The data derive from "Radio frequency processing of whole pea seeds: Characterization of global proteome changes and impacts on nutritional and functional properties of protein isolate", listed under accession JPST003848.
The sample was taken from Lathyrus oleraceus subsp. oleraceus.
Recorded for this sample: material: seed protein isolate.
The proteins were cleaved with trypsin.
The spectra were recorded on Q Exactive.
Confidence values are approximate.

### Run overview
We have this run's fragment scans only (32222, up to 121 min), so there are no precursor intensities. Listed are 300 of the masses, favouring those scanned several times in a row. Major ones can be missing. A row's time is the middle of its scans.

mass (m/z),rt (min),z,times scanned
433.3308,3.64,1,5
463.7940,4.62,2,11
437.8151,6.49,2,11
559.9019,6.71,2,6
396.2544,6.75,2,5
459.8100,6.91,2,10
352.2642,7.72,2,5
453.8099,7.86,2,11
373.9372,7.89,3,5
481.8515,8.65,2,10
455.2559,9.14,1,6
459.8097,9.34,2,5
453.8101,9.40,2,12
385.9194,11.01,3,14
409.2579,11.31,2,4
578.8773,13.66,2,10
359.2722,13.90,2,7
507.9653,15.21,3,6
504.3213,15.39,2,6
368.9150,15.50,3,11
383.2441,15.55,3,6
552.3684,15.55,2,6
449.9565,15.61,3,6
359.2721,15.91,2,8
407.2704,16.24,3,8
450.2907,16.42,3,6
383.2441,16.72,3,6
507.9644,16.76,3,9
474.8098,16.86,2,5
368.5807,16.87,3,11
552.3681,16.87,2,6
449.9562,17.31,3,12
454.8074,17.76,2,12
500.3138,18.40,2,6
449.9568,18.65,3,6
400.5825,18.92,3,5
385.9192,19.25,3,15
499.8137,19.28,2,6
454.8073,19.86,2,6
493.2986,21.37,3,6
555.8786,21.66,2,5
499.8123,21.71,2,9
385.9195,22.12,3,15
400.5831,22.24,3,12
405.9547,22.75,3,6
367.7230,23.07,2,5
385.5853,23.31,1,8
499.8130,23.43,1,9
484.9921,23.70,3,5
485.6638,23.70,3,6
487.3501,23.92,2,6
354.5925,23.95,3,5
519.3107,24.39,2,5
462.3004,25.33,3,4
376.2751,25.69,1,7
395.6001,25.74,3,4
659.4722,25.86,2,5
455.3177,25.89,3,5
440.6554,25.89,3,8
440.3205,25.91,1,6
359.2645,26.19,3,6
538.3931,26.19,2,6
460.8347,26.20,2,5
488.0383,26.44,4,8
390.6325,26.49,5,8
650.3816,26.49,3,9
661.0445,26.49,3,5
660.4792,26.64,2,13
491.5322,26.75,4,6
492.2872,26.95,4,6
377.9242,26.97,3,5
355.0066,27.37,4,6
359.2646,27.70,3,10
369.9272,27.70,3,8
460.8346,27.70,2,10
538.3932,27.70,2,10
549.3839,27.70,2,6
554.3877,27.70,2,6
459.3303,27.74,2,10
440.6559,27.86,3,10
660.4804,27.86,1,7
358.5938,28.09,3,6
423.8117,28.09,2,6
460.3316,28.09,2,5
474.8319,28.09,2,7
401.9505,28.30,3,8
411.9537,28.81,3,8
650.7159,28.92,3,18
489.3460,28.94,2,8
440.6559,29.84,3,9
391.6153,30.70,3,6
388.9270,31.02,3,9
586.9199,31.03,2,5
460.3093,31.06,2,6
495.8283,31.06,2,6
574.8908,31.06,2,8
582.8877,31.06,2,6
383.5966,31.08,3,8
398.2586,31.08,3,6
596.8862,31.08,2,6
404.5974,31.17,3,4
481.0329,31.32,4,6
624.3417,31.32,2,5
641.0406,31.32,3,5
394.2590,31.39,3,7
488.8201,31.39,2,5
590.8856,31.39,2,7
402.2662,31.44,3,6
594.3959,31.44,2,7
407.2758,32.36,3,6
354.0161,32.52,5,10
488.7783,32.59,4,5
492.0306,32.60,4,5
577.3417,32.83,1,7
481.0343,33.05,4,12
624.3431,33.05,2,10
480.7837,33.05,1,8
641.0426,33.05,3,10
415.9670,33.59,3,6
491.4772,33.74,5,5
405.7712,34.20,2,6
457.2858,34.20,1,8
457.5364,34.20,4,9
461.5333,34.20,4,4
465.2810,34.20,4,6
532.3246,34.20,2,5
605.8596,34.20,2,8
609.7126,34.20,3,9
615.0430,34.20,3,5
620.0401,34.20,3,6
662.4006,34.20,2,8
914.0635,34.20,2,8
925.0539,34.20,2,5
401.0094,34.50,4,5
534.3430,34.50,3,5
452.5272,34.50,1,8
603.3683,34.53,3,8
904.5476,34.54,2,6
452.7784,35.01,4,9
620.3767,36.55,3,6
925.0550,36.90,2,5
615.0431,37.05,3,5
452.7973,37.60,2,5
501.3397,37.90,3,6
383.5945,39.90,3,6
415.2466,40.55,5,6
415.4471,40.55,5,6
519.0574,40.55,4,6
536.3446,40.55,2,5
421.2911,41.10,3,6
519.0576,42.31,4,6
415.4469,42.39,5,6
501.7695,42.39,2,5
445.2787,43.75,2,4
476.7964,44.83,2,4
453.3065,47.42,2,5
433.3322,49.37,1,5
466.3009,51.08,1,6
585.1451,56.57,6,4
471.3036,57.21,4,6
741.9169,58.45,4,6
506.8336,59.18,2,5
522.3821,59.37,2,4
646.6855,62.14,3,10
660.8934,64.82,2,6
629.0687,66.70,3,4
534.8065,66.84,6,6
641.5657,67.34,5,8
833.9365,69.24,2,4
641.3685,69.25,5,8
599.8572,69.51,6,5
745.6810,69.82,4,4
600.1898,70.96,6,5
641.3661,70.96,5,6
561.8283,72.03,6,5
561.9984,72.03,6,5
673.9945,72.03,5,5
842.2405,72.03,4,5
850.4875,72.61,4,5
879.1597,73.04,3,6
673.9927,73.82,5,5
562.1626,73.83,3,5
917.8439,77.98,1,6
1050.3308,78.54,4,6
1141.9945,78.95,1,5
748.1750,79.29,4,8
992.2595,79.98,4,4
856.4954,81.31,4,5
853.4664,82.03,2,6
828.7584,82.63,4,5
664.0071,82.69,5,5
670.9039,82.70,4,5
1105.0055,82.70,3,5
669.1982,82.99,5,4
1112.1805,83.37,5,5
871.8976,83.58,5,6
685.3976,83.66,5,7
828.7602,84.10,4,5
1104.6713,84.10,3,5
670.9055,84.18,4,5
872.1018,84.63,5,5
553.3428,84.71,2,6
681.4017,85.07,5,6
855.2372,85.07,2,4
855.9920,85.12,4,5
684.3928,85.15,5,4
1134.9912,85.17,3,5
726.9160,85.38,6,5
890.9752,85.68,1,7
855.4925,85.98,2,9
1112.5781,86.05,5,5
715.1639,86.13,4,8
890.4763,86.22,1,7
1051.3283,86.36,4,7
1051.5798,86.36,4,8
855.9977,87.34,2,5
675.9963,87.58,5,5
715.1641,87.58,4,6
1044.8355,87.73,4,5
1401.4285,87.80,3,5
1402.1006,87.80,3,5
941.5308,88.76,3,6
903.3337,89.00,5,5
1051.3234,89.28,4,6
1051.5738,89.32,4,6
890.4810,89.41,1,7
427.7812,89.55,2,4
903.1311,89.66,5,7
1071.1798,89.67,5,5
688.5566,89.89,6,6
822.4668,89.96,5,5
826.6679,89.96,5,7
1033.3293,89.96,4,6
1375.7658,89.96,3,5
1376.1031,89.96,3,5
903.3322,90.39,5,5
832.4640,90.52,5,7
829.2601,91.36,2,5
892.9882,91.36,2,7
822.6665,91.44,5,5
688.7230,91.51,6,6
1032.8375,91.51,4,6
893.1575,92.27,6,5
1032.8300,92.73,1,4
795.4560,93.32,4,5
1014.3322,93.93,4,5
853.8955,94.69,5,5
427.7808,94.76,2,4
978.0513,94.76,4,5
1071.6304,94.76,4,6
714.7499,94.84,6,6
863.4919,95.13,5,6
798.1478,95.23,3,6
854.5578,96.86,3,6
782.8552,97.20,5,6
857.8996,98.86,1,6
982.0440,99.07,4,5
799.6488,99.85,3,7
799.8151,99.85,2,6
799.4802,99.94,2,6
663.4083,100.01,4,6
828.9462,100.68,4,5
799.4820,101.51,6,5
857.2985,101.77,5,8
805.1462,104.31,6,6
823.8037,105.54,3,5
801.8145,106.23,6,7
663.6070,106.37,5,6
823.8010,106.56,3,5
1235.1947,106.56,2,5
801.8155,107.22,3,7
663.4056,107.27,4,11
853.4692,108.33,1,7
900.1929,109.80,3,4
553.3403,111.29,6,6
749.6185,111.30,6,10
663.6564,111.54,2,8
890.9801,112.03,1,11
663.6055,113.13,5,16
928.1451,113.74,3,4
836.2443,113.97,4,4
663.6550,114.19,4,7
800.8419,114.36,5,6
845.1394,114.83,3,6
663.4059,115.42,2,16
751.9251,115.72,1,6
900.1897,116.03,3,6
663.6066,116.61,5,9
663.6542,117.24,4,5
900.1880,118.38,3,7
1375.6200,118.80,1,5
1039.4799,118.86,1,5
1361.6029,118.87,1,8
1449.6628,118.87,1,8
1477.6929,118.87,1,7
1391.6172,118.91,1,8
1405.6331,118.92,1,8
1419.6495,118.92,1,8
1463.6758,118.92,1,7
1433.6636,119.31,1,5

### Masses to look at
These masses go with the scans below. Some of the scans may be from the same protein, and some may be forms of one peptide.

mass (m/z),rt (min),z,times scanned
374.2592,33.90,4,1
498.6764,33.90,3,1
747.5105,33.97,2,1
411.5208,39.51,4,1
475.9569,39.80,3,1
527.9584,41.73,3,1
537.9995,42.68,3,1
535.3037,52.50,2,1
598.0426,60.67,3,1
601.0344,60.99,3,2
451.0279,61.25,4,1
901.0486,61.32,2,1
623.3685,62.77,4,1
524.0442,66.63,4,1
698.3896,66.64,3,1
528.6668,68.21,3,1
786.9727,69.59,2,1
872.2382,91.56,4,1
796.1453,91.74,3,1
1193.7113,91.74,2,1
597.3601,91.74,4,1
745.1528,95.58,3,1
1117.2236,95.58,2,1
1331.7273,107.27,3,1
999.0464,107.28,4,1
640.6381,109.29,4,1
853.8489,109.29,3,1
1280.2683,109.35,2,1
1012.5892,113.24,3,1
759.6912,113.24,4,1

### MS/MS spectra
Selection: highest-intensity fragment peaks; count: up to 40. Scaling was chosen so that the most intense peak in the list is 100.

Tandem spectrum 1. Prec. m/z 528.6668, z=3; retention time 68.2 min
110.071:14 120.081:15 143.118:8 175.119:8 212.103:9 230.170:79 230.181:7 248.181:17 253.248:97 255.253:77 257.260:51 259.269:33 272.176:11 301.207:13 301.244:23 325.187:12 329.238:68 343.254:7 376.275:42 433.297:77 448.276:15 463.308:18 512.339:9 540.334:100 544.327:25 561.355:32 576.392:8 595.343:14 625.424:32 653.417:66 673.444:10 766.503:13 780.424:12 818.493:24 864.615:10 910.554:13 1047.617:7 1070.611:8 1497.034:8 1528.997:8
Peak assignments:
376.275 y1 +K[TMT6plex]
433.297 y2 +G
561.355 y3 +Q
818.493 y6 +SGL
329.238 b1 +[TMT6plex]-V
540.334 b3 +PN
653.417 b4 +L
766.503 b5 +L
910.554 b7 +SG
544.327 y3-NH3
301.244 a1
512.339 a3
625.424 a4
212.103 internal PN
325.187 internal PNL
230.170 cleaved tag
Interpretation: [TMT6plex]-VPNLLSGLQGK[TMT6plex]
Certainty: near certain, 99%

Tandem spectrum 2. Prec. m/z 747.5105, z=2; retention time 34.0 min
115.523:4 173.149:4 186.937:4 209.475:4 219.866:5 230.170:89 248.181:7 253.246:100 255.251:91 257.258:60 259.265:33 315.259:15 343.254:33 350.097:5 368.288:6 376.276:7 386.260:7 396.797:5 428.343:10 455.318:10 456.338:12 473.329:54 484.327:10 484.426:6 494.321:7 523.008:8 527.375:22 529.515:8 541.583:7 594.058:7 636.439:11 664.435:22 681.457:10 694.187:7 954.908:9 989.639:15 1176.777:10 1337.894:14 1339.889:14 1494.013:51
Peak assignments:
376.276 y1 +K[TMT6plex]
473.329 y2 +P
484.327 y4++ +HK[TMT6plex]
343.254 b1 +[TMT6plex]-L
456.338 b2 +L
527.375 b3 +A
664.435 b4 +H
455.318 y2-H2O
315.259 a1
428.343 a2
636.439 a4
1494.013 p
230.170 cleaved tag
Interpretation: [TMT6plex]-LLAHK[TMT6plex]PK[TMT6plex]
Certainty: near certain, 98%

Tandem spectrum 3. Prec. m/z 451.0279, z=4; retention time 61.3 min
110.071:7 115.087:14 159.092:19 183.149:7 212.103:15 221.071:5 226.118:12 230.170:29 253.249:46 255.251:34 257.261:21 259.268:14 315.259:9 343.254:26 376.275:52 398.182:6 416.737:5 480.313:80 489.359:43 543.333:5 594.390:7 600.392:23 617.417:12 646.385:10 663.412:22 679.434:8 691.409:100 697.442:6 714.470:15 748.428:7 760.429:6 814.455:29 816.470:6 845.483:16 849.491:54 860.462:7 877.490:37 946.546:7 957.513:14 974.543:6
Peak assignments:
376.275 y1 +K[TMT6plex]
489.359 y2 +L
617.417 y3 +Q
714.470 y4 +P
343.254 b1 +[TMT6plex]-L
480.313 b2 +H
691.409 b4 +PN
877.490 b5 +W
974.543 b6 +P
600.392 y3-NH3
697.442 y4-NH3
860.462 b5-NH3
957.513 b6-NH3
315.259 a1
663.412 a4
849.491 a5
946.546 a6
212.103 internal PN
226.118 internal PQ
398.182 internal PNW
110.071 imm. H
159.092 imm. W
230.170 cleaved tag
Interpretation: [TMT6plex]-LHPNWPIPQLK[TMT6plex]
Certainty: near certain, 99%

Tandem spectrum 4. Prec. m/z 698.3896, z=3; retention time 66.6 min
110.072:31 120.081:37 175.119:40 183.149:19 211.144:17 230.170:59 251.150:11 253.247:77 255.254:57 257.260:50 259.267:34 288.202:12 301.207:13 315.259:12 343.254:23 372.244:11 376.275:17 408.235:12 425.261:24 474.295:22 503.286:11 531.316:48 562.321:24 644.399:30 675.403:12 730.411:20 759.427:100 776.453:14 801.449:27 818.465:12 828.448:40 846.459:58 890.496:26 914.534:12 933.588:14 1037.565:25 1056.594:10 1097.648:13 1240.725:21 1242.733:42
Peak assignments:
175.119 y1 +R
288.202 y2 +I
425.261 y3 +H
562.321 y4 +H
675.403 y5 +L
776.453 y6 +T
890.496 y7 +N
1037.565 y8 +F
343.254 b1 +[TMT6plex]-L
474.295 b2 +M
531.316 b3 +G
644.399 b4 +L
759.427 b5 +D
846.459 b6 +S
1056.594 b8 +PL
408.235 y3-NH3
828.448 b6-H2O
315.259 a1
818.465 a6
183.149 internal PL-CO
211.144 internal PL
251.150 internal LH
110.072 imm. H
120.081 imm. F
230.170 cleaved tag
Interpretation: [TMT6plex]-LMGLDSPLFNTLHHIR
Certainty: near certain, 99%

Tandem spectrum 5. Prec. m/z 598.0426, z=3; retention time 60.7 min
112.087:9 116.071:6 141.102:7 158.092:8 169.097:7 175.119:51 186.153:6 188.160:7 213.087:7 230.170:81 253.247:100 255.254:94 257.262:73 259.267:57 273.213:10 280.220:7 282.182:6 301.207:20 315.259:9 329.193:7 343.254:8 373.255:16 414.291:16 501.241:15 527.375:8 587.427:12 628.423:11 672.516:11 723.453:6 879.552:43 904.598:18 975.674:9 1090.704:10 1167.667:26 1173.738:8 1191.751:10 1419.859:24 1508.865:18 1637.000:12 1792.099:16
Peak assignments:
175.119 y1 +R
373.255 y3 +VV
587.427 b1 +[TMT6plex]-K[TMT6plex]
904.598 b4 +LFG
1090.704 b6 +VS
1191.751 b7 +T
1419.859 b9 +LD
158.092 y1-NH3
1173.738 b7-H2O
672.516 a2
1792.099 p
112.087 imm. R-NH3
230.170 cleaved tag
Interpretation: [TMT6plex]-K[TMT6plex]LFGVSTLDVVR
Certainty: near certain, 99%

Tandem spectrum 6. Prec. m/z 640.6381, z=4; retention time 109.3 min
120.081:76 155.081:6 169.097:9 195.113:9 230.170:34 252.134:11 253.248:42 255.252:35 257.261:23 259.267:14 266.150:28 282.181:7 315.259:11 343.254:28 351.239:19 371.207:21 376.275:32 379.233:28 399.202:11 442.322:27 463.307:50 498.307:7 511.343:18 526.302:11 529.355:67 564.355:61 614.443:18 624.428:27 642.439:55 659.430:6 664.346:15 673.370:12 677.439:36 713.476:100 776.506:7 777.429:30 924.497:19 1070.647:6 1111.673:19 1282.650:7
Peak assignments:
376.275 y1 +K[TMT6plex]
463.307 y2 +S
564.355 y3 +T
677.439 y4 +L
776.506 y5 +V
1070.647 y7 +FF
343.254 b1 +[TMT6plex]-I
442.322 b2 +V
529.355 b3 +S
642.439 b4 +I
713.476 b5 +A
1111.673 b9
659.430 y4-H2O
511.343 b3-H2O
624.428 b4-H2O
315.259 a1
614.443 a4
155.081 internal PG
169.097 internal AP
195.113 internal PP
252.134 internal PPG
266.150 internal APP
282.181 internal IAP
379.233 internal IAPP
399.202 internal PPGF
526.302 internal PPAIF
673.370 internal PPAIFF
120.081 imm. F
230.170 cleaved tag
Interpretation: [TMT6plex]-IVSIAPPGFPPAIFFVLTSK[TMT6plex]
Certainty: near certain, 99%

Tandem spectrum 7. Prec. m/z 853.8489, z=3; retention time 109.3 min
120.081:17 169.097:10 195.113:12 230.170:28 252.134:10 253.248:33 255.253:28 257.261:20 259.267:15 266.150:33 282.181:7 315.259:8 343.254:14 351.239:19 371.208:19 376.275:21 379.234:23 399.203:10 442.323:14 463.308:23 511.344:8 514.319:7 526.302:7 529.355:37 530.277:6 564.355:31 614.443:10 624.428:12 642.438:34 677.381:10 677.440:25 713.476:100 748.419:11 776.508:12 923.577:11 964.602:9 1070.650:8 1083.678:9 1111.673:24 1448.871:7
The same neutral mass as scan 6, at another charge and at about the same time. Recurring here: that scan's b5, b9, y1, y2, y3, y4, y5 and y7.
Peak assignments:
376.275 y1 +K[TMT6plex]
463.308 y2 +S
564.355 y3 +T
677.440 y4 +L
776.508 y5 +V
923.577 y6 +F
1070.650 y7 +F
1448.871 y11
343.254 b1 +[TMT6plex]-I
442.323 b2 +V
529.355 b3 +S
642.438 b4 +I
713.476 b5 +A
964.602 b8 +PPG
1111.673 b9 +F
511.344 b3-H2O
624.428 b4-H2O
315.259 a1
614.443 a4
1083.678 a9
169.097 internal AP
195.113 internal PP
252.134 internal PPG
266.150 internal APP
282.181 internal IAP
379.234 internal IAPP
399.203 internal PPGF
526.302 internal PPAIF
120.081 imm. F
230.170 cleaved tag
Interpretation: [TMT6plex]-IVSIAPPGFPPAIFFVLTSK[TMT6plex]
Certainty: near certain, 99%

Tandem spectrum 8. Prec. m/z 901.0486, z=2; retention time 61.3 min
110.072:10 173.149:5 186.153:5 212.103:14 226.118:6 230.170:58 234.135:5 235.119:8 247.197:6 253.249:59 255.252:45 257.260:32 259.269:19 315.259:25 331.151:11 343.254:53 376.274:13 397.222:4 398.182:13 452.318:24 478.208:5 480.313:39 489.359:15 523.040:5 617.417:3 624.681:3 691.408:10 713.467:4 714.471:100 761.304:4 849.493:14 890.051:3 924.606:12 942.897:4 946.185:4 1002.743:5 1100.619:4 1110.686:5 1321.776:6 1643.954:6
Same neutral mass as scan 3, in a different charge state and at about the same time. The peaks in common include scan 3's b1, b2, b4, y1, y2, y3 and y4.
Peak assignments:
376.274 y1 +K[TMT6plex]
489.359 y2 +L
617.417 y3 +Q
714.471 y4 +P
924.606 y6 +PI
1110.686 y7 +W
1321.776 y9 +PN
343.254 b1 +[TMT6plex]-L
480.313 b2 +H
691.408 b4 +PN
315.259 a1
452.318 a2
212.103 internal PN
226.118 internal PQ
235.119 internal HP
397.222 internal WPI
398.182 internal PNW
110.072 imm. H
230.170 cleaved tag
Interpretation: [TMT6plex]-LHPNWPIPQLK[TMT6plex]
Certainty: near certain, 99%

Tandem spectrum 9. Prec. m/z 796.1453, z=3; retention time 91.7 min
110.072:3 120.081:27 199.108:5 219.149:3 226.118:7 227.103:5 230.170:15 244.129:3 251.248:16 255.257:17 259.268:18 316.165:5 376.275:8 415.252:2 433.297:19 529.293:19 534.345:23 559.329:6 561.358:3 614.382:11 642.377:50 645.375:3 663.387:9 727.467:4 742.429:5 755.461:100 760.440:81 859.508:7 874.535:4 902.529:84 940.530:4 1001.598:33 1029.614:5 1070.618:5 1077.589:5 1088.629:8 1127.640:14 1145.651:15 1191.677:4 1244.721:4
Peak assignments:
376.275 y1 +K[TMT6plex]
433.297 y2 +G
534.345 y3 +T
663.387 y4 +E
760.440 y5 +P
859.508 y6 +V
1029.614 y8 +GL
415.252 b2 +[TMT6plex]-AN
529.293 b3 +N
642.377 b4 +L
755.461 b5 +L
902.529 b6 +F
1001.598 b7 +V
1088.629 b8 +S
1145.651 b9 +G
1244.721 b10 +V
645.375 y4-H2O
742.429 y5-H2O
1070.618 b8-H2O
1127.640 b9-H2O
614.382 a4
727.467 a5
874.535 a6
199.108 internal PE-CO
226.118 internal VSG-H2O
227.103 internal PE
244.129 internal VSG
120.081 imm. F
230.170 cleaved tag
Interpretation: [TMT6plex]-ANNLLFVSGVLGLVPETGK[TMT6plex]
Certainty: near certain, 99%
Probably co-isolated: [TMT6plex]-TIDPNGLHLPSFSPSPQLIFIIQGK[TMT6plex] (4+, m/z 795.21): b3 559.329, y3 561.358, b7 940.530, b8 1077.589

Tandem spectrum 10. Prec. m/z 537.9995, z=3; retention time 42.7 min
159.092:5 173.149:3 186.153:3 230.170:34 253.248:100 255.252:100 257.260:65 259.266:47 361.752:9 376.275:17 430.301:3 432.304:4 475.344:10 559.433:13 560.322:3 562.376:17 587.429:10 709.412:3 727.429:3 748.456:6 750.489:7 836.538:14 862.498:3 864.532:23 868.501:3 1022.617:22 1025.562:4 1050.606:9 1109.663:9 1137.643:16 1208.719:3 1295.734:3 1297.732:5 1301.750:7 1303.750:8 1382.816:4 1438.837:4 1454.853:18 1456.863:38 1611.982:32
Peak assignments:
376.275 y1 +K[TMT6plex]
475.344 y2 +V
562.376 y3 +S
748.456 y4 +W
862.498 y5 +N
1025.562 y6 +Y
587.429 b1 +[TMT6plex]-K[TMT6plex]
750.489 b2 +Y
864.532 b3 +N
1050.606 b4 +W
1137.643 b5 +S
560.322 b5-H2O++
559.433 a1
836.538 a3
1022.617 a4
1611.982 p
159.092 imm. W
230.170 cleaved tag
Interpretation: [TMT6plex]-K[TMT6plex]YNWSVK[TMT6plex]
Certainty: near certain, 99%

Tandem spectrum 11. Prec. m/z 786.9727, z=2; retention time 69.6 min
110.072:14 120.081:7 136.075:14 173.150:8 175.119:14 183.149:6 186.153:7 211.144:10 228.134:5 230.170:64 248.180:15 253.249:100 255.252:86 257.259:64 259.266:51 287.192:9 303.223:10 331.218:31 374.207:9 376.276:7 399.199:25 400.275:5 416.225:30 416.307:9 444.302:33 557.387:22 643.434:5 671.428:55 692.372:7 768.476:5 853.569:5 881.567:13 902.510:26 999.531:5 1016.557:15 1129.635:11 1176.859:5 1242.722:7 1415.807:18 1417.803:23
Peak assignments:
175.119 y1 +R
416.225 y4 +PGS
692.372 y6 +YL
902.510 y8 +PL
1016.557 y9 +N
1129.635 y10 +L
1242.722 y11 +L
331.218 b1 +[TMT6plex]-T
444.302 b2 +L
557.387 b3 +L
671.428 b4 +N
768.476 b5 +P
881.567 b6 +L
399.199 y4-NH3
999.531 y9-NH3
303.223 a1
416.307 a2
643.434 a4
853.569 a6
374.207 internal PLY
136.075 imm. Y
230.170 cleaved tag
Interpretation: [TMT6plex]-TLLNPLYLPGSR
Certainty: near certain, 99%

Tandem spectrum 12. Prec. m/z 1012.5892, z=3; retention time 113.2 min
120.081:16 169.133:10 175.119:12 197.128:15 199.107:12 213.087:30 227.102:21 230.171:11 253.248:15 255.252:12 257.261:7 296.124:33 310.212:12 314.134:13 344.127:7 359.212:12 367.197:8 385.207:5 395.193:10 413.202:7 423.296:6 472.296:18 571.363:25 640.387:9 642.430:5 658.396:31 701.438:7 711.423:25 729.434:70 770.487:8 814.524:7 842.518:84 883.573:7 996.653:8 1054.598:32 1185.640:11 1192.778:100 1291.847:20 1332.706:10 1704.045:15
Peak assignments:
175.119 y1 +R
642.430 y6
770.487 y7 +Q
883.573 y8 +L
996.653 y9 +L
1192.778 y11 +PV
1291.847 y12 +V
1704.045 y16
359.212 b1 +[TMT6plex]-E
472.296 b2 +L
571.363 b3 +V
658.396 b4 +S
729.434 b5 +A
842.518 b6 +L
1054.598 b8 +PD
1185.640 b9 +M
1332.706 b10 +F
640.387 b4-H2O
711.423 b5-H2O
701.438 a5
814.524 a6
169.133 internal VP-CO
197.128 internal VP
199.107 internal PE-CO
213.087 internal PD
227.102 internal PE
296.124 internal PES-H2O
310.212 internal PVL
314.134 internal PES
344.127 internal PDM
413.202 internal PESV
423.296 internal PVLL
120.081 imm. F
230.171 cleaved tag
Interpretation: [TMT6plex]-ELVSALPDMFPESVVPVLLQAALLVR
Certainty: near certain, 99%

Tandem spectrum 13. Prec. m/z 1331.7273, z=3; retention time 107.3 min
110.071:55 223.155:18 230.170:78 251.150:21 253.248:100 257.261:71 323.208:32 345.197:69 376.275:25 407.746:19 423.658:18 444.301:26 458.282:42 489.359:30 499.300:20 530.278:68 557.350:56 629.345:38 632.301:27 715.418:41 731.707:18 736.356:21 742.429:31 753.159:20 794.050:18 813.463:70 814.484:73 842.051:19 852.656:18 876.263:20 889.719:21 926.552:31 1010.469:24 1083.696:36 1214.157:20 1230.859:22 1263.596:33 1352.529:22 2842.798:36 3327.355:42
Peak assignments:
376.275 y1 +K[+229.1629]
489.359 y2 +L
1083.696 y8
345.197 b1 +[+229.1629]-D
458.282 b2 +L
557.350 b3 +V
715.418 b5 +SA
814.484 b6 +V
1263.596 b10
110.071 imm. H
230.170 cleaved tag
Interpretation: [+229.1629]-DLVSAVADNC[+45.9877]PGAFIHIISNPVNSTVPIAAEILK[+229.1629]
Certainty: very likely, 90%

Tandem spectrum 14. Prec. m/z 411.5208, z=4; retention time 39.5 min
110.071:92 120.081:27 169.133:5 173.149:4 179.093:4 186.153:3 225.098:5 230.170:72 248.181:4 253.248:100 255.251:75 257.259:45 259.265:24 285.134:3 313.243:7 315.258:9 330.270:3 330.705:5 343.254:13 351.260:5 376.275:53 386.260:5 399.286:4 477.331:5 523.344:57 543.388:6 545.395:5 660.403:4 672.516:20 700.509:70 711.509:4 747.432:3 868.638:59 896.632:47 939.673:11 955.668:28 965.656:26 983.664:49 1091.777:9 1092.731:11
Peak assignments:
376.275 y1 +K[TMT6plex]
523.344 y2 +F
660.403 y3 +H
330.705 y3++
747.432 y4 +S
343.254 b1 +[TMT6plex]-I
700.509 b2 +K[TMT6plex]
399.286 b3++ +P
896.632 b4 +V
983.664 b5 +S
965.656 b5-H2O
315.258 a1
672.516 a2
868.638 a4
955.668 a5
225.098 internal SH
285.134 internal HF
110.071 imm. H
120.081 imm. F
230.170 cleaved tag
Interpretation: [TMT6plex]-IK[TMT6plex]PVSHFK[TMT6plex]
Certainty: near certain, 99%

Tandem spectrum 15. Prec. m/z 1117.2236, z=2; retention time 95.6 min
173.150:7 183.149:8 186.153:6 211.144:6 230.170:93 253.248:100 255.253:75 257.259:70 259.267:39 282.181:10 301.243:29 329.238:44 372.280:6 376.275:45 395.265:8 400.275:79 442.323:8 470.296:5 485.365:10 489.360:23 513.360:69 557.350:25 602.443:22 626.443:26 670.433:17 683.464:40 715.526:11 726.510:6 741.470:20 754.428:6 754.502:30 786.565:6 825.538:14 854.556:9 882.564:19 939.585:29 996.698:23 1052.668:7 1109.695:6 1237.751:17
Peak assignments:
376.275 y1 +K[TMT6plex]
489.360 y2 +I
602.443 y3 +L
715.526 y4 +L
786.565 y5 +A
996.698 y7 +PL
329.238 b1 +[TMT6plex]-V
400.275 b2 +A
513.360 b3 +L
626.443 b4 +L
683.464 b5 +G
754.502 b6 +A
825.538 b7 +A
882.564 b8 +G
939.585 b9 +G
1052.668 b10 +I
1109.695 b11 +G
1237.751 b12 +Q
301.243 a1
372.280 a2
485.365 a3
726.510 a6
183.149 internal PL-CO
211.144 internal PL
282.181 internal PLA
395.265 internal PLAL
230.170 cleaved tag
Interpretation: [TMT6plex]-VALLGAAGGIGQPLALLIK[TMT6plex]
Certainty: near certain, 99%

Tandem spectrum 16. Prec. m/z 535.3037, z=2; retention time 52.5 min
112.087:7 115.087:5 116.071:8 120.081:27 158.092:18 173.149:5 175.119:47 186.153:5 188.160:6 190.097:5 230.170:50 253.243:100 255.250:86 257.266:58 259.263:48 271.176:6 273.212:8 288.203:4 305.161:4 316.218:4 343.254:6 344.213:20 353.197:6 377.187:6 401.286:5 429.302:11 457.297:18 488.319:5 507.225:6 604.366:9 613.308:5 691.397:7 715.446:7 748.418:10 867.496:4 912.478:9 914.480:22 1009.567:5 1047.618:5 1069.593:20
Peak assignments:
175.119 y1 +R
613.308 y5
344.213 b1 +[TMT6plex]-N
457.297 b2 +I
691.397 b4 +SF
158.092 y1-NH3
316.218 a1
429.302 a2
1069.593 p
112.087 imm. R-NH3
120.081 imm. F
230.170 cleaved tag
Interpretation: [TMT6plex]-NISFFGR
Certainty: very likely, 90%
Runners-up: [TMT6plex]-NISFGFR, long shot, 5%

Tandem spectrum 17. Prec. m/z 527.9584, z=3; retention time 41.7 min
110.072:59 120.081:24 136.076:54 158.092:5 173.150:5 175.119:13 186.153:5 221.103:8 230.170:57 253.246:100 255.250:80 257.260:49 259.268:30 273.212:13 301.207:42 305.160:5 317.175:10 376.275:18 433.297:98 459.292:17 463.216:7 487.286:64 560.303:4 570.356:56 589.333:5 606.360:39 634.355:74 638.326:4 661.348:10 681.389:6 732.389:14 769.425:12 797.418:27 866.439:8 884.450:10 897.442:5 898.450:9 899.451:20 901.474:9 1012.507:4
Peak assignments:
376.275 y1 +K[TMT6plex]
433.297 y2 +G
570.356 y3 +H
301.207 b1 +[TMT6plex]-A
487.286 b2 +W
634.355 b3 +F
797.418 b4 +Y
884.450 b5 +S
1012.507 b6 +Q
681.389 y4-NH3
866.439 b5-H2O
273.212 a1
459.292 a2
606.360 a3
769.425 a4
110.072 imm. H
120.081 imm. F
136.076 imm. Y
230.170 cleaved tag
Interpretation: [TMT6plex]-AWFYSQHGK[TMT6plex]
Certainty: near certain, 99%

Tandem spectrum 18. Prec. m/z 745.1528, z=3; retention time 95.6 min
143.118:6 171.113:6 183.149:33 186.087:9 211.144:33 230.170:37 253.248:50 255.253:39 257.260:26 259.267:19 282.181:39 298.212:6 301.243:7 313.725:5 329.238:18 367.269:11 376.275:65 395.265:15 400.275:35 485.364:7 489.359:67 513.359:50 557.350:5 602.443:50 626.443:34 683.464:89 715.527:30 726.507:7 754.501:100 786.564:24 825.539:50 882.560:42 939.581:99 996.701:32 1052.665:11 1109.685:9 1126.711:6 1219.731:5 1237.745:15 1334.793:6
Same neutral mass as scan 15, at another charge and at about the same time. The peaks in common include scan 15's b11, b12, y1, y2, y3, y4, y5 and y7.
Peak assignments:
376.275 y1 +K[TMT6plex]
489.359 y2 +I
602.443 y3 +L
715.527 y4 +L
786.564 y5 +A
996.701 y7 +PL
329.238 b1 +[TMT6plex]-V
400.275 b2 +A
513.359 b3 +L
626.443 b4 +L
683.464 b5 +G
754.501 b6 +A
825.539 b7 +A
882.560 b8 +G
939.581 b9 +G
1052.665 b10 +I
1109.685 b11 +G
1237.745 b12 +Q
1334.793 b13 +P
1219.731 b12-H2O
301.243 a1
485.364 a3
726.507 a6
143.118 internal LG-CO
171.113 internal LG
183.149 internal PL-CO
186.087 internal GQ
211.144 internal PL
282.181 internal PLA
298.212 internal ALL
395.265 internal PLAL
230.170 cleaved tag
Interpretation: [TMT6plex]-VALLGAAGGIGQPLALLIK[TMT6plex]
Certainty: near certain, 99%

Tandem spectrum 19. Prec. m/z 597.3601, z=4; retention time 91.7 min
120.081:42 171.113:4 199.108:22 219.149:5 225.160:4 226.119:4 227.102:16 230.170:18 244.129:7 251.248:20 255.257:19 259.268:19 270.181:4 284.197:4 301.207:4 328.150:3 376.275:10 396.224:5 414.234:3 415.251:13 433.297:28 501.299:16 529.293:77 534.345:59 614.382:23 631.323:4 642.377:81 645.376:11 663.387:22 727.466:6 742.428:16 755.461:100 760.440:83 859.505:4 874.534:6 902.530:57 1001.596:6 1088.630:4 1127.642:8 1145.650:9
Same neutral mass as scan 9, in a different charge state and at about the same time. Shared peaks include scan 9's b8, b9, y1, y2, y3, y4, y5 and y6.
Peak assignments:
376.275 y1 +K[TMT6plex]
433.297 y2 +G
534.345 y3 +T
663.387 y4 +E
760.440 y5 +P
859.505 y6 +V
301.207 b1 +[TMT6plex]-A
415.251 b2 +N
529.293 b3 +N
642.377 b4 +L
755.461 b5 +L
902.530 b6 +F
1001.596 b7 +V
1088.630 b8 +S
1145.650 b9 +G
645.376 y4-H2O
742.428 y5-H2O
1127.642 b9-H2O
501.299 a3
614.382 a4
727.466 a5
874.534 a6
171.113 internal LG
199.108 internal PE-CO
226.119 internal VSG-H2O
227.102 internal PE
244.129 internal VSG
270.181 internal GVL
284.197 internal LGL
328.150 internal PET
120.081 imm. F
230.170 cleaved tag
Interpretation: [TMT6plex]-ANNLLFVSGVLGLVPETGK[TMT6plex]
Certainty: near certain, 99%

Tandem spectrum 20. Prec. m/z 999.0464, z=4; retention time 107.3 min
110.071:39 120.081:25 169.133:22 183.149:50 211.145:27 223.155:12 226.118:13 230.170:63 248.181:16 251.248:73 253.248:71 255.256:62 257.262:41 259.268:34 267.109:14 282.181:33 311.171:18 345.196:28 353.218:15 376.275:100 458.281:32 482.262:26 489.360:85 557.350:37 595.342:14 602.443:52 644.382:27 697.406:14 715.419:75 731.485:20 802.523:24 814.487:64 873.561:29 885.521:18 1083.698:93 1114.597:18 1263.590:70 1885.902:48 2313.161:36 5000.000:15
Same neutral mass as scan 13, in a different charge state and at about the same time. The peaks in common include that scan's b2, b3, b5, b6, b10, y1, y2 and y8.
Peak assignments:
376.275 y1 +K[+229.1629]
489.360 y2 +L
602.443 y3 +I
731.485 y4 +E
802.523 y5 +A
873.561 y6 +A
1083.698 y8 +PI
345.196 b1 +[+229.1629]-D
458.281 b2 +L
557.350 b3 +V
644.382 b4 +S
715.419 b5 +A
814.487 b6 +V
885.521 b7 +A
1114.597 b9 +DN
1263.590 b10 +C[+45.9877]
1885.902 b16
2313.161 b20
697.406 b5-H2O
183.149 internal PI-CO
211.145 internal PI
226.118 internal PGA
282.181 internal PIA
311.171 internal NPV
353.218 internal PIAA
482.262 internal PIAAE
595.342 internal PIAAEI
110.071 imm. H
120.081 imm. F
230.170 cleaved tag
Interpretation: [+229.1629]-DLVSAVADNC[+45.9877]PGAFIHIISNPVNSTVPIAAEILK[+229.1629]
Certainty: very likely, 90%

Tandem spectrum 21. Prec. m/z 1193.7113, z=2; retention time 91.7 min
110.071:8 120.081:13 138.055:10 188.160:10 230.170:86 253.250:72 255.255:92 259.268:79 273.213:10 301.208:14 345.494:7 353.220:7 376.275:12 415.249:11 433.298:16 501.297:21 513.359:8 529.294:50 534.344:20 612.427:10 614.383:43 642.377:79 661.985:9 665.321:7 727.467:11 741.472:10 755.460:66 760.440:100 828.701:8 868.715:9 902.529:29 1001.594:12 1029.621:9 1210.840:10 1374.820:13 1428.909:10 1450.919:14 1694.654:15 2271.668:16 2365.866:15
Same neutral mass as scan 19, at another charge and at about the same time. Shared peaks include that scan's b4, b5, b6, b7, y1, y2, y3 and y5.
Peak assignments:
376.275 y1 +K[TMT6plex]
433.298 y2 +G
534.344 y3 +T
760.440 y5 +PE
1029.621 y8 +GLV
301.208 b1 +[TMT6plex]-A
415.249 b2 +N
529.294 b3 +N
642.377 b4 +L
755.460 b5 +L
902.529 b6 +F
1001.594 b7 +V
273.213 a1
501.297 a3
614.383 a4
727.467 a5
120.081 imm. F
230.170 cleaved tag
Interpretation: [TMT6plex]-ANNLLFVSGVLGLVPETGK[TMT6plex]
Certainty: near certain, 99%

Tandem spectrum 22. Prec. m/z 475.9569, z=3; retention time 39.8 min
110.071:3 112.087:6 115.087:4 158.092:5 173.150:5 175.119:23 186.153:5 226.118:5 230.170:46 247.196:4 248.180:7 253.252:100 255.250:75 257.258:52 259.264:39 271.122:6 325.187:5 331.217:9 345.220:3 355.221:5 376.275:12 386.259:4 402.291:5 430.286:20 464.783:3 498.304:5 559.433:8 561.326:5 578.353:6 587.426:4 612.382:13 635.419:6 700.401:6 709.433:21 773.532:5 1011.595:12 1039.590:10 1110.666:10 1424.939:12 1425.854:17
Peak assignments:
175.119 y1 +R
612.382 y5
709.433 y6 +P
355.221 y6++
331.217 b1 +[TMT6plex]-T
430.286 b2 +V
561.326 b3 +M
1039.590 b7
158.092 y1-NH3
498.304 y4-NH3
700.401 b4-NH3
402.291 a2
1011.595 a7
1425.854 p
325.187 internal PQV
112.087 imm. R-NH3
230.170 cleaved tag
Interpretation: [TMT6plex]-TVMRPPQVLR
Certainty: near certain, 99%

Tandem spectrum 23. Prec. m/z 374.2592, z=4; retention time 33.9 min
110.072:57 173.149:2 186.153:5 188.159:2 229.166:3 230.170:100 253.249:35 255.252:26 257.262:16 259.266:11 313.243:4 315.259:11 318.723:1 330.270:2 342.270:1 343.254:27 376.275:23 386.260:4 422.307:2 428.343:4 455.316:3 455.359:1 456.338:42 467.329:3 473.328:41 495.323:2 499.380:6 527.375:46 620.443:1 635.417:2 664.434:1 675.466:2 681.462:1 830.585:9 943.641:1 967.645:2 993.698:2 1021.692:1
The same neutral mass as scan 2, in a different charge state and at about the same time. Recurring here: that scan's b1, b2, b3, b4, y1 and y2.
Peak assignments:
376.275 y1 +K[TMT6plex]
473.328 y2 +P
830.585 y3 +K[TMT6plex]
967.645 y4 +H
343.254 b1 +[TMT6plex]-L
456.338 b2 +L
527.375 b3 +A
664.434 b4 +H
1021.692 b5 +K[TMT6plex]
455.316 y2-H2O
315.259 a1
428.343 a2
499.380 a3
993.698 a5
467.329 internal HK[TMT6plex]-CO
495.323 internal HK[TMT6plex]
110.072 imm. H
230.170 cleaved tag
Interpretation: [TMT6plex]-LLAHK[TMT6plex]PK[TMT6plex]
Certainty: near certain, 98%

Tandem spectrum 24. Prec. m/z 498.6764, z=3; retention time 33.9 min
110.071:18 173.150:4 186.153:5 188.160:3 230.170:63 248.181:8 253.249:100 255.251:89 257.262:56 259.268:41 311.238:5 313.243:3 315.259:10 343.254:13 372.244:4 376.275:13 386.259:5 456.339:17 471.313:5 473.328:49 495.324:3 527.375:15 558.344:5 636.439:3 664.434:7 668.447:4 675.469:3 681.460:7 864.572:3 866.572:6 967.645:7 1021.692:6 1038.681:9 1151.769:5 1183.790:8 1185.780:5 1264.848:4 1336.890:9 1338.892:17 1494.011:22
Same neutral mass as scan 23, at another charge and at about the same time. Recurring here: scan 23's b1, b2, b3, b4, b5, y1, y2 and y4.
Peak assignments:
376.275 y1 +K[TMT6plex]
473.328 y2 +P
967.645 y4 +HK[TMT6plex]
1038.681 y5 +A
1151.769 y6 +L
343.254 b1 +[TMT6plex]-L
456.339 b2 +L
527.375 b3 +A
664.434 b4 +H
1021.692 b5 +K[TMT6plex]
315.259 a1
636.439 a4
1494.011 p
110.071 imm. H
230.170 cleaved tag
Interpretation: [TMT6plex]-LLAHK[TMT6plex]PK[TMT6plex]
Certainty: near certain, 98%

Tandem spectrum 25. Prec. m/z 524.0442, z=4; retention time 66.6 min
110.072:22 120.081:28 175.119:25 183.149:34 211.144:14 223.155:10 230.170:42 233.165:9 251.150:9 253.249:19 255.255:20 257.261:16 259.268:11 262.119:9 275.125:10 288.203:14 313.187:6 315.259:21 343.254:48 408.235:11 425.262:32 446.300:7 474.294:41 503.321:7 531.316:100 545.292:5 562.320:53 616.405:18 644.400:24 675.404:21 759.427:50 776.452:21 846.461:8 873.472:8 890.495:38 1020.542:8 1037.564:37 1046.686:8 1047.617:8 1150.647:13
The same neutral mass as scan 4, in a different charge state and at about the same time. Recurring here: that scan's y1, y2, y3, y4, y5, y6, y7 and y8.
Peak assignments:
175.119 y1 +R
288.203 y2 +I
425.262 y3 +H
562.320 y4 +H
675.404 y5 +L
776.452 y6 +T
890.495 y7 +N
1037.564 y8 +F
1150.647 y9 +L
343.254 b1 +[TMT6plex]-L
474.294 b2 +M
531.316 b3 +G
644.400 b4 +L
759.427 b5 +D
846.461 b6 +S
408.235 y3-NH3
545.292 y4-NH3
873.472 y7-NH3
1020.542 y8-NH3
315.259 a1
446.300 a2
503.321 a3
616.405 a4
183.149 internal PL-CO
211.144 internal PL
223.155 internal LH-CO
251.150 internal LH
262.119 internal FN
275.125 internal HH
110.072 imm. H
120.081 imm. F
230.170 cleaved tag
Interpretation: [TMT6plex]-LMGLDSPLFNTLHHIR
Certainty: near certain, 99%

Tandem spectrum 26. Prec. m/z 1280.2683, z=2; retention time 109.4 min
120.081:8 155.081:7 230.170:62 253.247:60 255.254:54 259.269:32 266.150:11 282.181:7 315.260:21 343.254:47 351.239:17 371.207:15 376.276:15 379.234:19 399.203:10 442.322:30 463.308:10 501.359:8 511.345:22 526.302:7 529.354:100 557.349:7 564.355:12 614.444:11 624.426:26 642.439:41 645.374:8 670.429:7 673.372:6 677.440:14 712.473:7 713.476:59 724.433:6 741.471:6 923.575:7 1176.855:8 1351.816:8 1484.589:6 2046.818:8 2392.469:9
The same neutral mass as scan 6, in a different charge state and at about the same time. The peaks in common include scan 6's b2, b3, b4, b5, y1, y2, y3 and y4.
Peak assignments:
376.276 y1 +K[TMT6plex]
463.308 y2 +S
564.355 y3 +T
677.440 y4 +L
923.575 y6 +FV
1351.816 y10
343.254 b1 +[TMT6plex]-I
442.322 b2 +V
529.354 b3 +S
642.439 b4 +I
713.476 b5 +A
511.345 b3-H2O
624.426 b4-H2O
315.260 a1
501.359 a3
614.444 a4
155.081 internal PG
266.150 internal APP
282.181 internal IAP
379.234 internal IAPP
399.203 internal PPGF
526.302 internal PPAIF
673.372 internal PPAIFF
120.081 imm. F
230.170 cleaved tag
Interpretation: [TMT6plex]-IVSIAPPGFPPAIFFVLTSK[TMT6plex]
Certainty: near certain, 99%

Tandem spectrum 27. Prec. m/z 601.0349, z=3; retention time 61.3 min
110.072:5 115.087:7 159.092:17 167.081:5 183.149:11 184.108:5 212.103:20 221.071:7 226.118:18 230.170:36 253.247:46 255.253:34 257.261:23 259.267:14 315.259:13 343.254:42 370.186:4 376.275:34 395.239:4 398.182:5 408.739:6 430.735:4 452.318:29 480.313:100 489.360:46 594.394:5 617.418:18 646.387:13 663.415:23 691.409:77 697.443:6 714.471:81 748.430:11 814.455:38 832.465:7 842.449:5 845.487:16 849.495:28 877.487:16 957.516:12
Same neutral mass as scan 8, at another charge and at about the same time. Recurring here: that scan's b1, b2, b4, y1, y2, y3 and y4.
Peak assignments:
376.275 y1 +K[TMT6plex]
489.360 y2 +L
617.418 y3 +Q
714.471 y4 +P
343.254 b1 +[TMT6plex]-L
480.313 b2 +H
691.409 b4 +PN
877.487 b5 +W
697.443 y4-NH3
430.735 b5-NH3++
957.516 b6-NH3
315.259 a1
452.318 a2
663.415 a4
849.495 a5
184.108 internal PN-CO
212.103 internal PN
226.118 internal PQ
398.182 internal PNW
110.072 imm. H
159.092 imm. W
230.170 cleaved tag
Interpretation: [TMT6plex]-LHPNWPIPQLK[TMT6plex]
Certainty: near certain, 99%

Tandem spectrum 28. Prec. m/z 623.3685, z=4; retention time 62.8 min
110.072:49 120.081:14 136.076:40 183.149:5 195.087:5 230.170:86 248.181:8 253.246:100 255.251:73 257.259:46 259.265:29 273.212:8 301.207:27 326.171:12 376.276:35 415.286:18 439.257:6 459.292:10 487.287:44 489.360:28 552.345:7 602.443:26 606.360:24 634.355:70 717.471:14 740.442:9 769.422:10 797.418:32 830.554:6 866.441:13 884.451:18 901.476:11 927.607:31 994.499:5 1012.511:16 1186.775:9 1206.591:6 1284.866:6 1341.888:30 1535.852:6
Relative to scan 17, the neutral mass is about 908.59 Da heavier. Shared peaks include that scan's b1, b2, b3, b4, b5, b6 and y1. Moved by the same mass: that scan's y2 to 1341.888 (y8 here).
Peak assignments:
376.276 y1 +K[TMT6plex]
489.360 y2 +L
602.443 y3 +I
717.471 y4 +D
830.554 y5 +L
927.607 y6 +P
1284.866 y7 +K[TMT6plex]
1341.888 y8 +G
301.207 b1 +[TMT6plex]-A
487.287 b2 +W
634.355 b3 +F
797.418 b4 +Y
884.451 b5 +S
1012.511 b6 +Q
1206.591 b8 +HG
866.441 b5-H2O
994.499 b6-H2O
273.212 a1
459.292 a2
606.360 a3
769.422 a4
195.087 internal HG
326.171 internal PLD
415.286 internal GK[TMT6plex]
439.257 internal PLDI
552.345 internal HGK[TMT6plex]
110.072 imm. H
120.081 imm. F
136.076 imm. Y
230.170 cleaved tag
Interpretation: [TMT6plex]-AWFYSQHGK[TMT6plex]PLDILK[TMT6plex]
Certainty: near certain, 99%

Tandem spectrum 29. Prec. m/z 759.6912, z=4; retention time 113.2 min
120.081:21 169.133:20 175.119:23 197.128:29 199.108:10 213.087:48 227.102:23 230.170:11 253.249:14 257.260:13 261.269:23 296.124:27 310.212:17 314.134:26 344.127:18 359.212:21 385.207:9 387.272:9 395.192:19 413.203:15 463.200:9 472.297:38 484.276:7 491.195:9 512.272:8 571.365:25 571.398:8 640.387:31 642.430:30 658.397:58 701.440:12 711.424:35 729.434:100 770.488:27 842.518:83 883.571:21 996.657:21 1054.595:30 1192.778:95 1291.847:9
The same neutral mass as scan 12, at another charge and at about the same time. Shared peaks include that scan's b8, y1, y6, y7, y8, y9, y11 and y12.
Peak assignments:
175.119 y1 +R
387.272 y3 +LV
571.398 y5 +AL
642.430 y6 +A
770.488 y7 +Q
883.571 y8 +L
996.657 y9 +L
1192.778 y11 +PV
1291.847 y12 +V
359.212 b1 +[TMT6plex]-E
472.297 b2 +L
571.365 b3 +V
658.397 b4 +S
729.434 b5 +A
842.518 b6 +L
1054.595 b8 +PD
640.387 b4-H2O
711.424 b5-H2O
701.440 a5
169.133 internal VP-CO
197.128 internal VP
199.108 internal PE-CO
213.087 internal PD
227.102 internal PE
296.124 internal PES-H2O
310.212 internal PVL
314.134 internal PES
344.127 internal PDM
413.203 internal PESV
491.195 internal PDMF
512.272 internal PESVV
120.081 imm. F
230.170 cleaved tag
Interpretation: [TMT6plex]-ELVSALPDMFPESVVPVLLQAALLVR
Certainty: near certain, 99%

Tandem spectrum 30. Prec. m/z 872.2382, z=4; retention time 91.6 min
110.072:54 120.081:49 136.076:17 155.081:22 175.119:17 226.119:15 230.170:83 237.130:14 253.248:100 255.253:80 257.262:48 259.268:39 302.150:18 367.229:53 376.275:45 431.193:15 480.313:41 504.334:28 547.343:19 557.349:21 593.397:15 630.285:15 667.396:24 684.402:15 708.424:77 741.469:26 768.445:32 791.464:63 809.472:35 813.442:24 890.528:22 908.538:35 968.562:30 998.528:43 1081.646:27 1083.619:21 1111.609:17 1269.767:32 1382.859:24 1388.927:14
Peak assignments:
376.275 y1 +K[TMT6plex]
504.334 y2 +Q
667.396 y3 +Y
768.445 y4 +T
968.562 y6 +SL
1081.646 y7 +L
367.229 b1 +[TMT6plex]-H
480.313 b2 +I
593.397 b3 +L
708.424 b4 +D
809.472 b5 +T
908.538 b6 +V
791.464 b5-H2O
890.528 b6-H2O
155.081 internal PG
302.150 internal PGF
431.193 internal PGFE
630.285 internal PGFEQA
110.072 imm. H
120.081 imm. F
136.076 imm. Y
230.170 cleaved tag
Interpretation: [TMT6plex]-HILDTVPGFEQAIQGYAVHVLSLTYQK[TMT6plex]
Certainty: very likely, 90%

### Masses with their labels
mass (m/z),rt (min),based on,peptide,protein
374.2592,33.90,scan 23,[TMT6plex]-LLAHK[TMT6plex]PK[TMT6plex],Enoyl reductase (ER) domain-containing protein (A0A9D5BI80)
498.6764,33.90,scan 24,[TMT6plex]-LLAHK[TMT6plex]PK[TMT6plex],Enoyl reductase (ER) domain-containing protein (A0A9D5BI80)
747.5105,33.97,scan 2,[TMT6plex]-LLAHK[TMT6plex]PK[TMT6plex],Enoyl reductase (ER) domain-containing protein (A0A9D5BI80)
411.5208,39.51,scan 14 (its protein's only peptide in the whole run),[TMT6plex]-IK[TMT6plex]PVSHFK[TMT6plex],Xaa-Pro dipeptidase (A0A9D4VI62) (rests on one peptide)
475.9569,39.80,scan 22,[TMT6plex]-TVMRPPQVLR,Eukaryotic translation initiation factor 2 subunit beta (A0A9D4YE15)
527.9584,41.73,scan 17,[TMT6plex]-AWFYSQHGK[TMT6plex],Enoyl reductase (ER) domain-containing protein (A0A9D5BI80)
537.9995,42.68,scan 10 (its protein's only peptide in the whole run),[TMT6plex]-K[TMT6plex]YNWSVK[TMT6plex],Ribosomal protein L37 (A0A9D5APY5) (rests on one peptide)
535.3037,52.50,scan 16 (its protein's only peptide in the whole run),[TMT6plex]-NISFFGR,FAM91 N-terminal domain-containing protein (A0A9D4XXH7) (rests on one peptide)
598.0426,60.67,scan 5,[TMT6plex]-K[TMT6plex]LFGVSTLDVVR,nemdh
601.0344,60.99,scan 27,[TMT6plex]-LHPNWPIPQLK[TMT6plex],Enoyl reductase (ER) domain-containing protein (A0A9D5BI80)
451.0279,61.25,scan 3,[TMT6plex]-LHPNWPIPQLK[TMT6plex],Enoyl reductase (ER) domain-containing protein (A0A9D5BI80)
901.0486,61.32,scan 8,[TMT6plex]-LHPNWPIPQLK[TMT6plex],Enoyl reductase (ER) domain-containing protein (A0A9D5BI80)
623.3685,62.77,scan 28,[TMT6plex]-AWFYSQHGK[TMT6plex]PLDILK[TMT6plex],Enoyl reductase (ER) domain-containing protein (A0A9D5BI80)
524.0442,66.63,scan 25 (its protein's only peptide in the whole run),[TMT6plex]-LMGLDSPLFNTLHHIR,SHSP domain-containing protein (A0A9D4WJP8) (rests on one peptide)
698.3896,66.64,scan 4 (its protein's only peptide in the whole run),[TMT6plex]-LMGLDSPLFNTLHHIR,SHSP domain-containing protein (A0A9D4WJP8) (rests on one peptide)
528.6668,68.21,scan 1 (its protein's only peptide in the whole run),[TMT6plex]-VPNLLSGLQGK[TMT6plex],dynamin GTPase (A0A9D4ZZ61) (rests on one peptide)
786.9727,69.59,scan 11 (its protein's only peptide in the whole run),[TMT6plex]-TLLNPLYLPGSR,Trafficking protein particle complex subunit 2 (A0A9D4WM94) (rests on one peptide)
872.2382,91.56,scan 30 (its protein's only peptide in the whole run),[TMT6plex]-HILDTVPGFEQAIQGYAVHVLSLTYQK[TMT6plex],Eukaryotic translation initiation factor 3 subunit K (A0A9D4XAY7) (rests on one peptide)
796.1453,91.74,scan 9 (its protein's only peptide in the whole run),[TMT6plex]-ANNLLFVSGVLGLVPETGK[TMT6plex],Uncharacterized protein (A0A9D5AJ66) (rests on one peptide)
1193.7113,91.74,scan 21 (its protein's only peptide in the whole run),[TMT6plex]-ANNLLFVSGVLGLVPETGK[TMT6plex],Uncharacterized protein (A0A9D5AJ66) (rests on one peptide)
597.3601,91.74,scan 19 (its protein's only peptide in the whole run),[TMT6plex]-ANNLLFVSGVLGLVPETGK[TMT6plex],Uncharacterized protein (A0A9D5AJ66) (rests on one peptide)
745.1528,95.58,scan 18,[TMT6plex]-VALLGAAGGIGQPLALLIK[TMT6plex],nemdh
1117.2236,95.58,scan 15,[TMT6plex]-VALLGAAGGIGQPLALLIK[TMT6plex],nemdh
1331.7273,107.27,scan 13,[+229.1629]-DLVSAVADNC[+45.9877]PGAFIHIISNPVNSTVPIAAEILK[+229.1629],nemdh
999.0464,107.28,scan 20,[+229.1629]-DLVSAVADNC[+45.9877]PGAFIHIISNPVNSTVPIAAEILK[+229.1629],nemdh
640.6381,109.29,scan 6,[TMT6plex]-IVSIAPPGFPPAIFFVLTSK[TMT6plex],Enoyl reductase (ER) domain-containing protein (A0A9D5BI80)
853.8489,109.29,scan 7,[TMT6plex]-IVSIAPPGFPPAIFFVLTSK[TMT6plex],Enoyl reductase (ER) domain-containing protein (A0A9D5BI80)
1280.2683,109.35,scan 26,[TMT6plex]-IVSIAPPGFPPAIFFVLTSK[TMT6plex],Enoyl reductase (ER) domain-containing protein (A0A9D5BI80)
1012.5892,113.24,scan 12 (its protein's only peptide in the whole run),[TMT6plex]-ELVSALPDMFPESVVPVLLQAALLVR,Signal recognition particle subunit SRP72 (A0A9D4VM97) (rests on one peptide)
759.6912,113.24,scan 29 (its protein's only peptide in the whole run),[TMT6plex]-ELVSALPDMFPESVVPVLLQAALLVR,Signal recognition particle subunit SRP72 (A0A9D4VM97) (rests on one peptide)

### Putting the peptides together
- Scans 2, 3, 6, 7, 8, 17, 23, 24, 26, 27 and 28: 5 peptides of Enoyl reductase (ER) domain-containing protein (KIW84_012628, A0A9D5BI80). These scans cover residues 21-46, 134-140 and 256-275 of its 328 residues.
- Scans 5, 13, 15, 18 and 20: 3 peptides of malate dehydrogenase (nemdh, O81609). These scans cover residues 82-100, 178-211 and 220-231 of its 398 residues.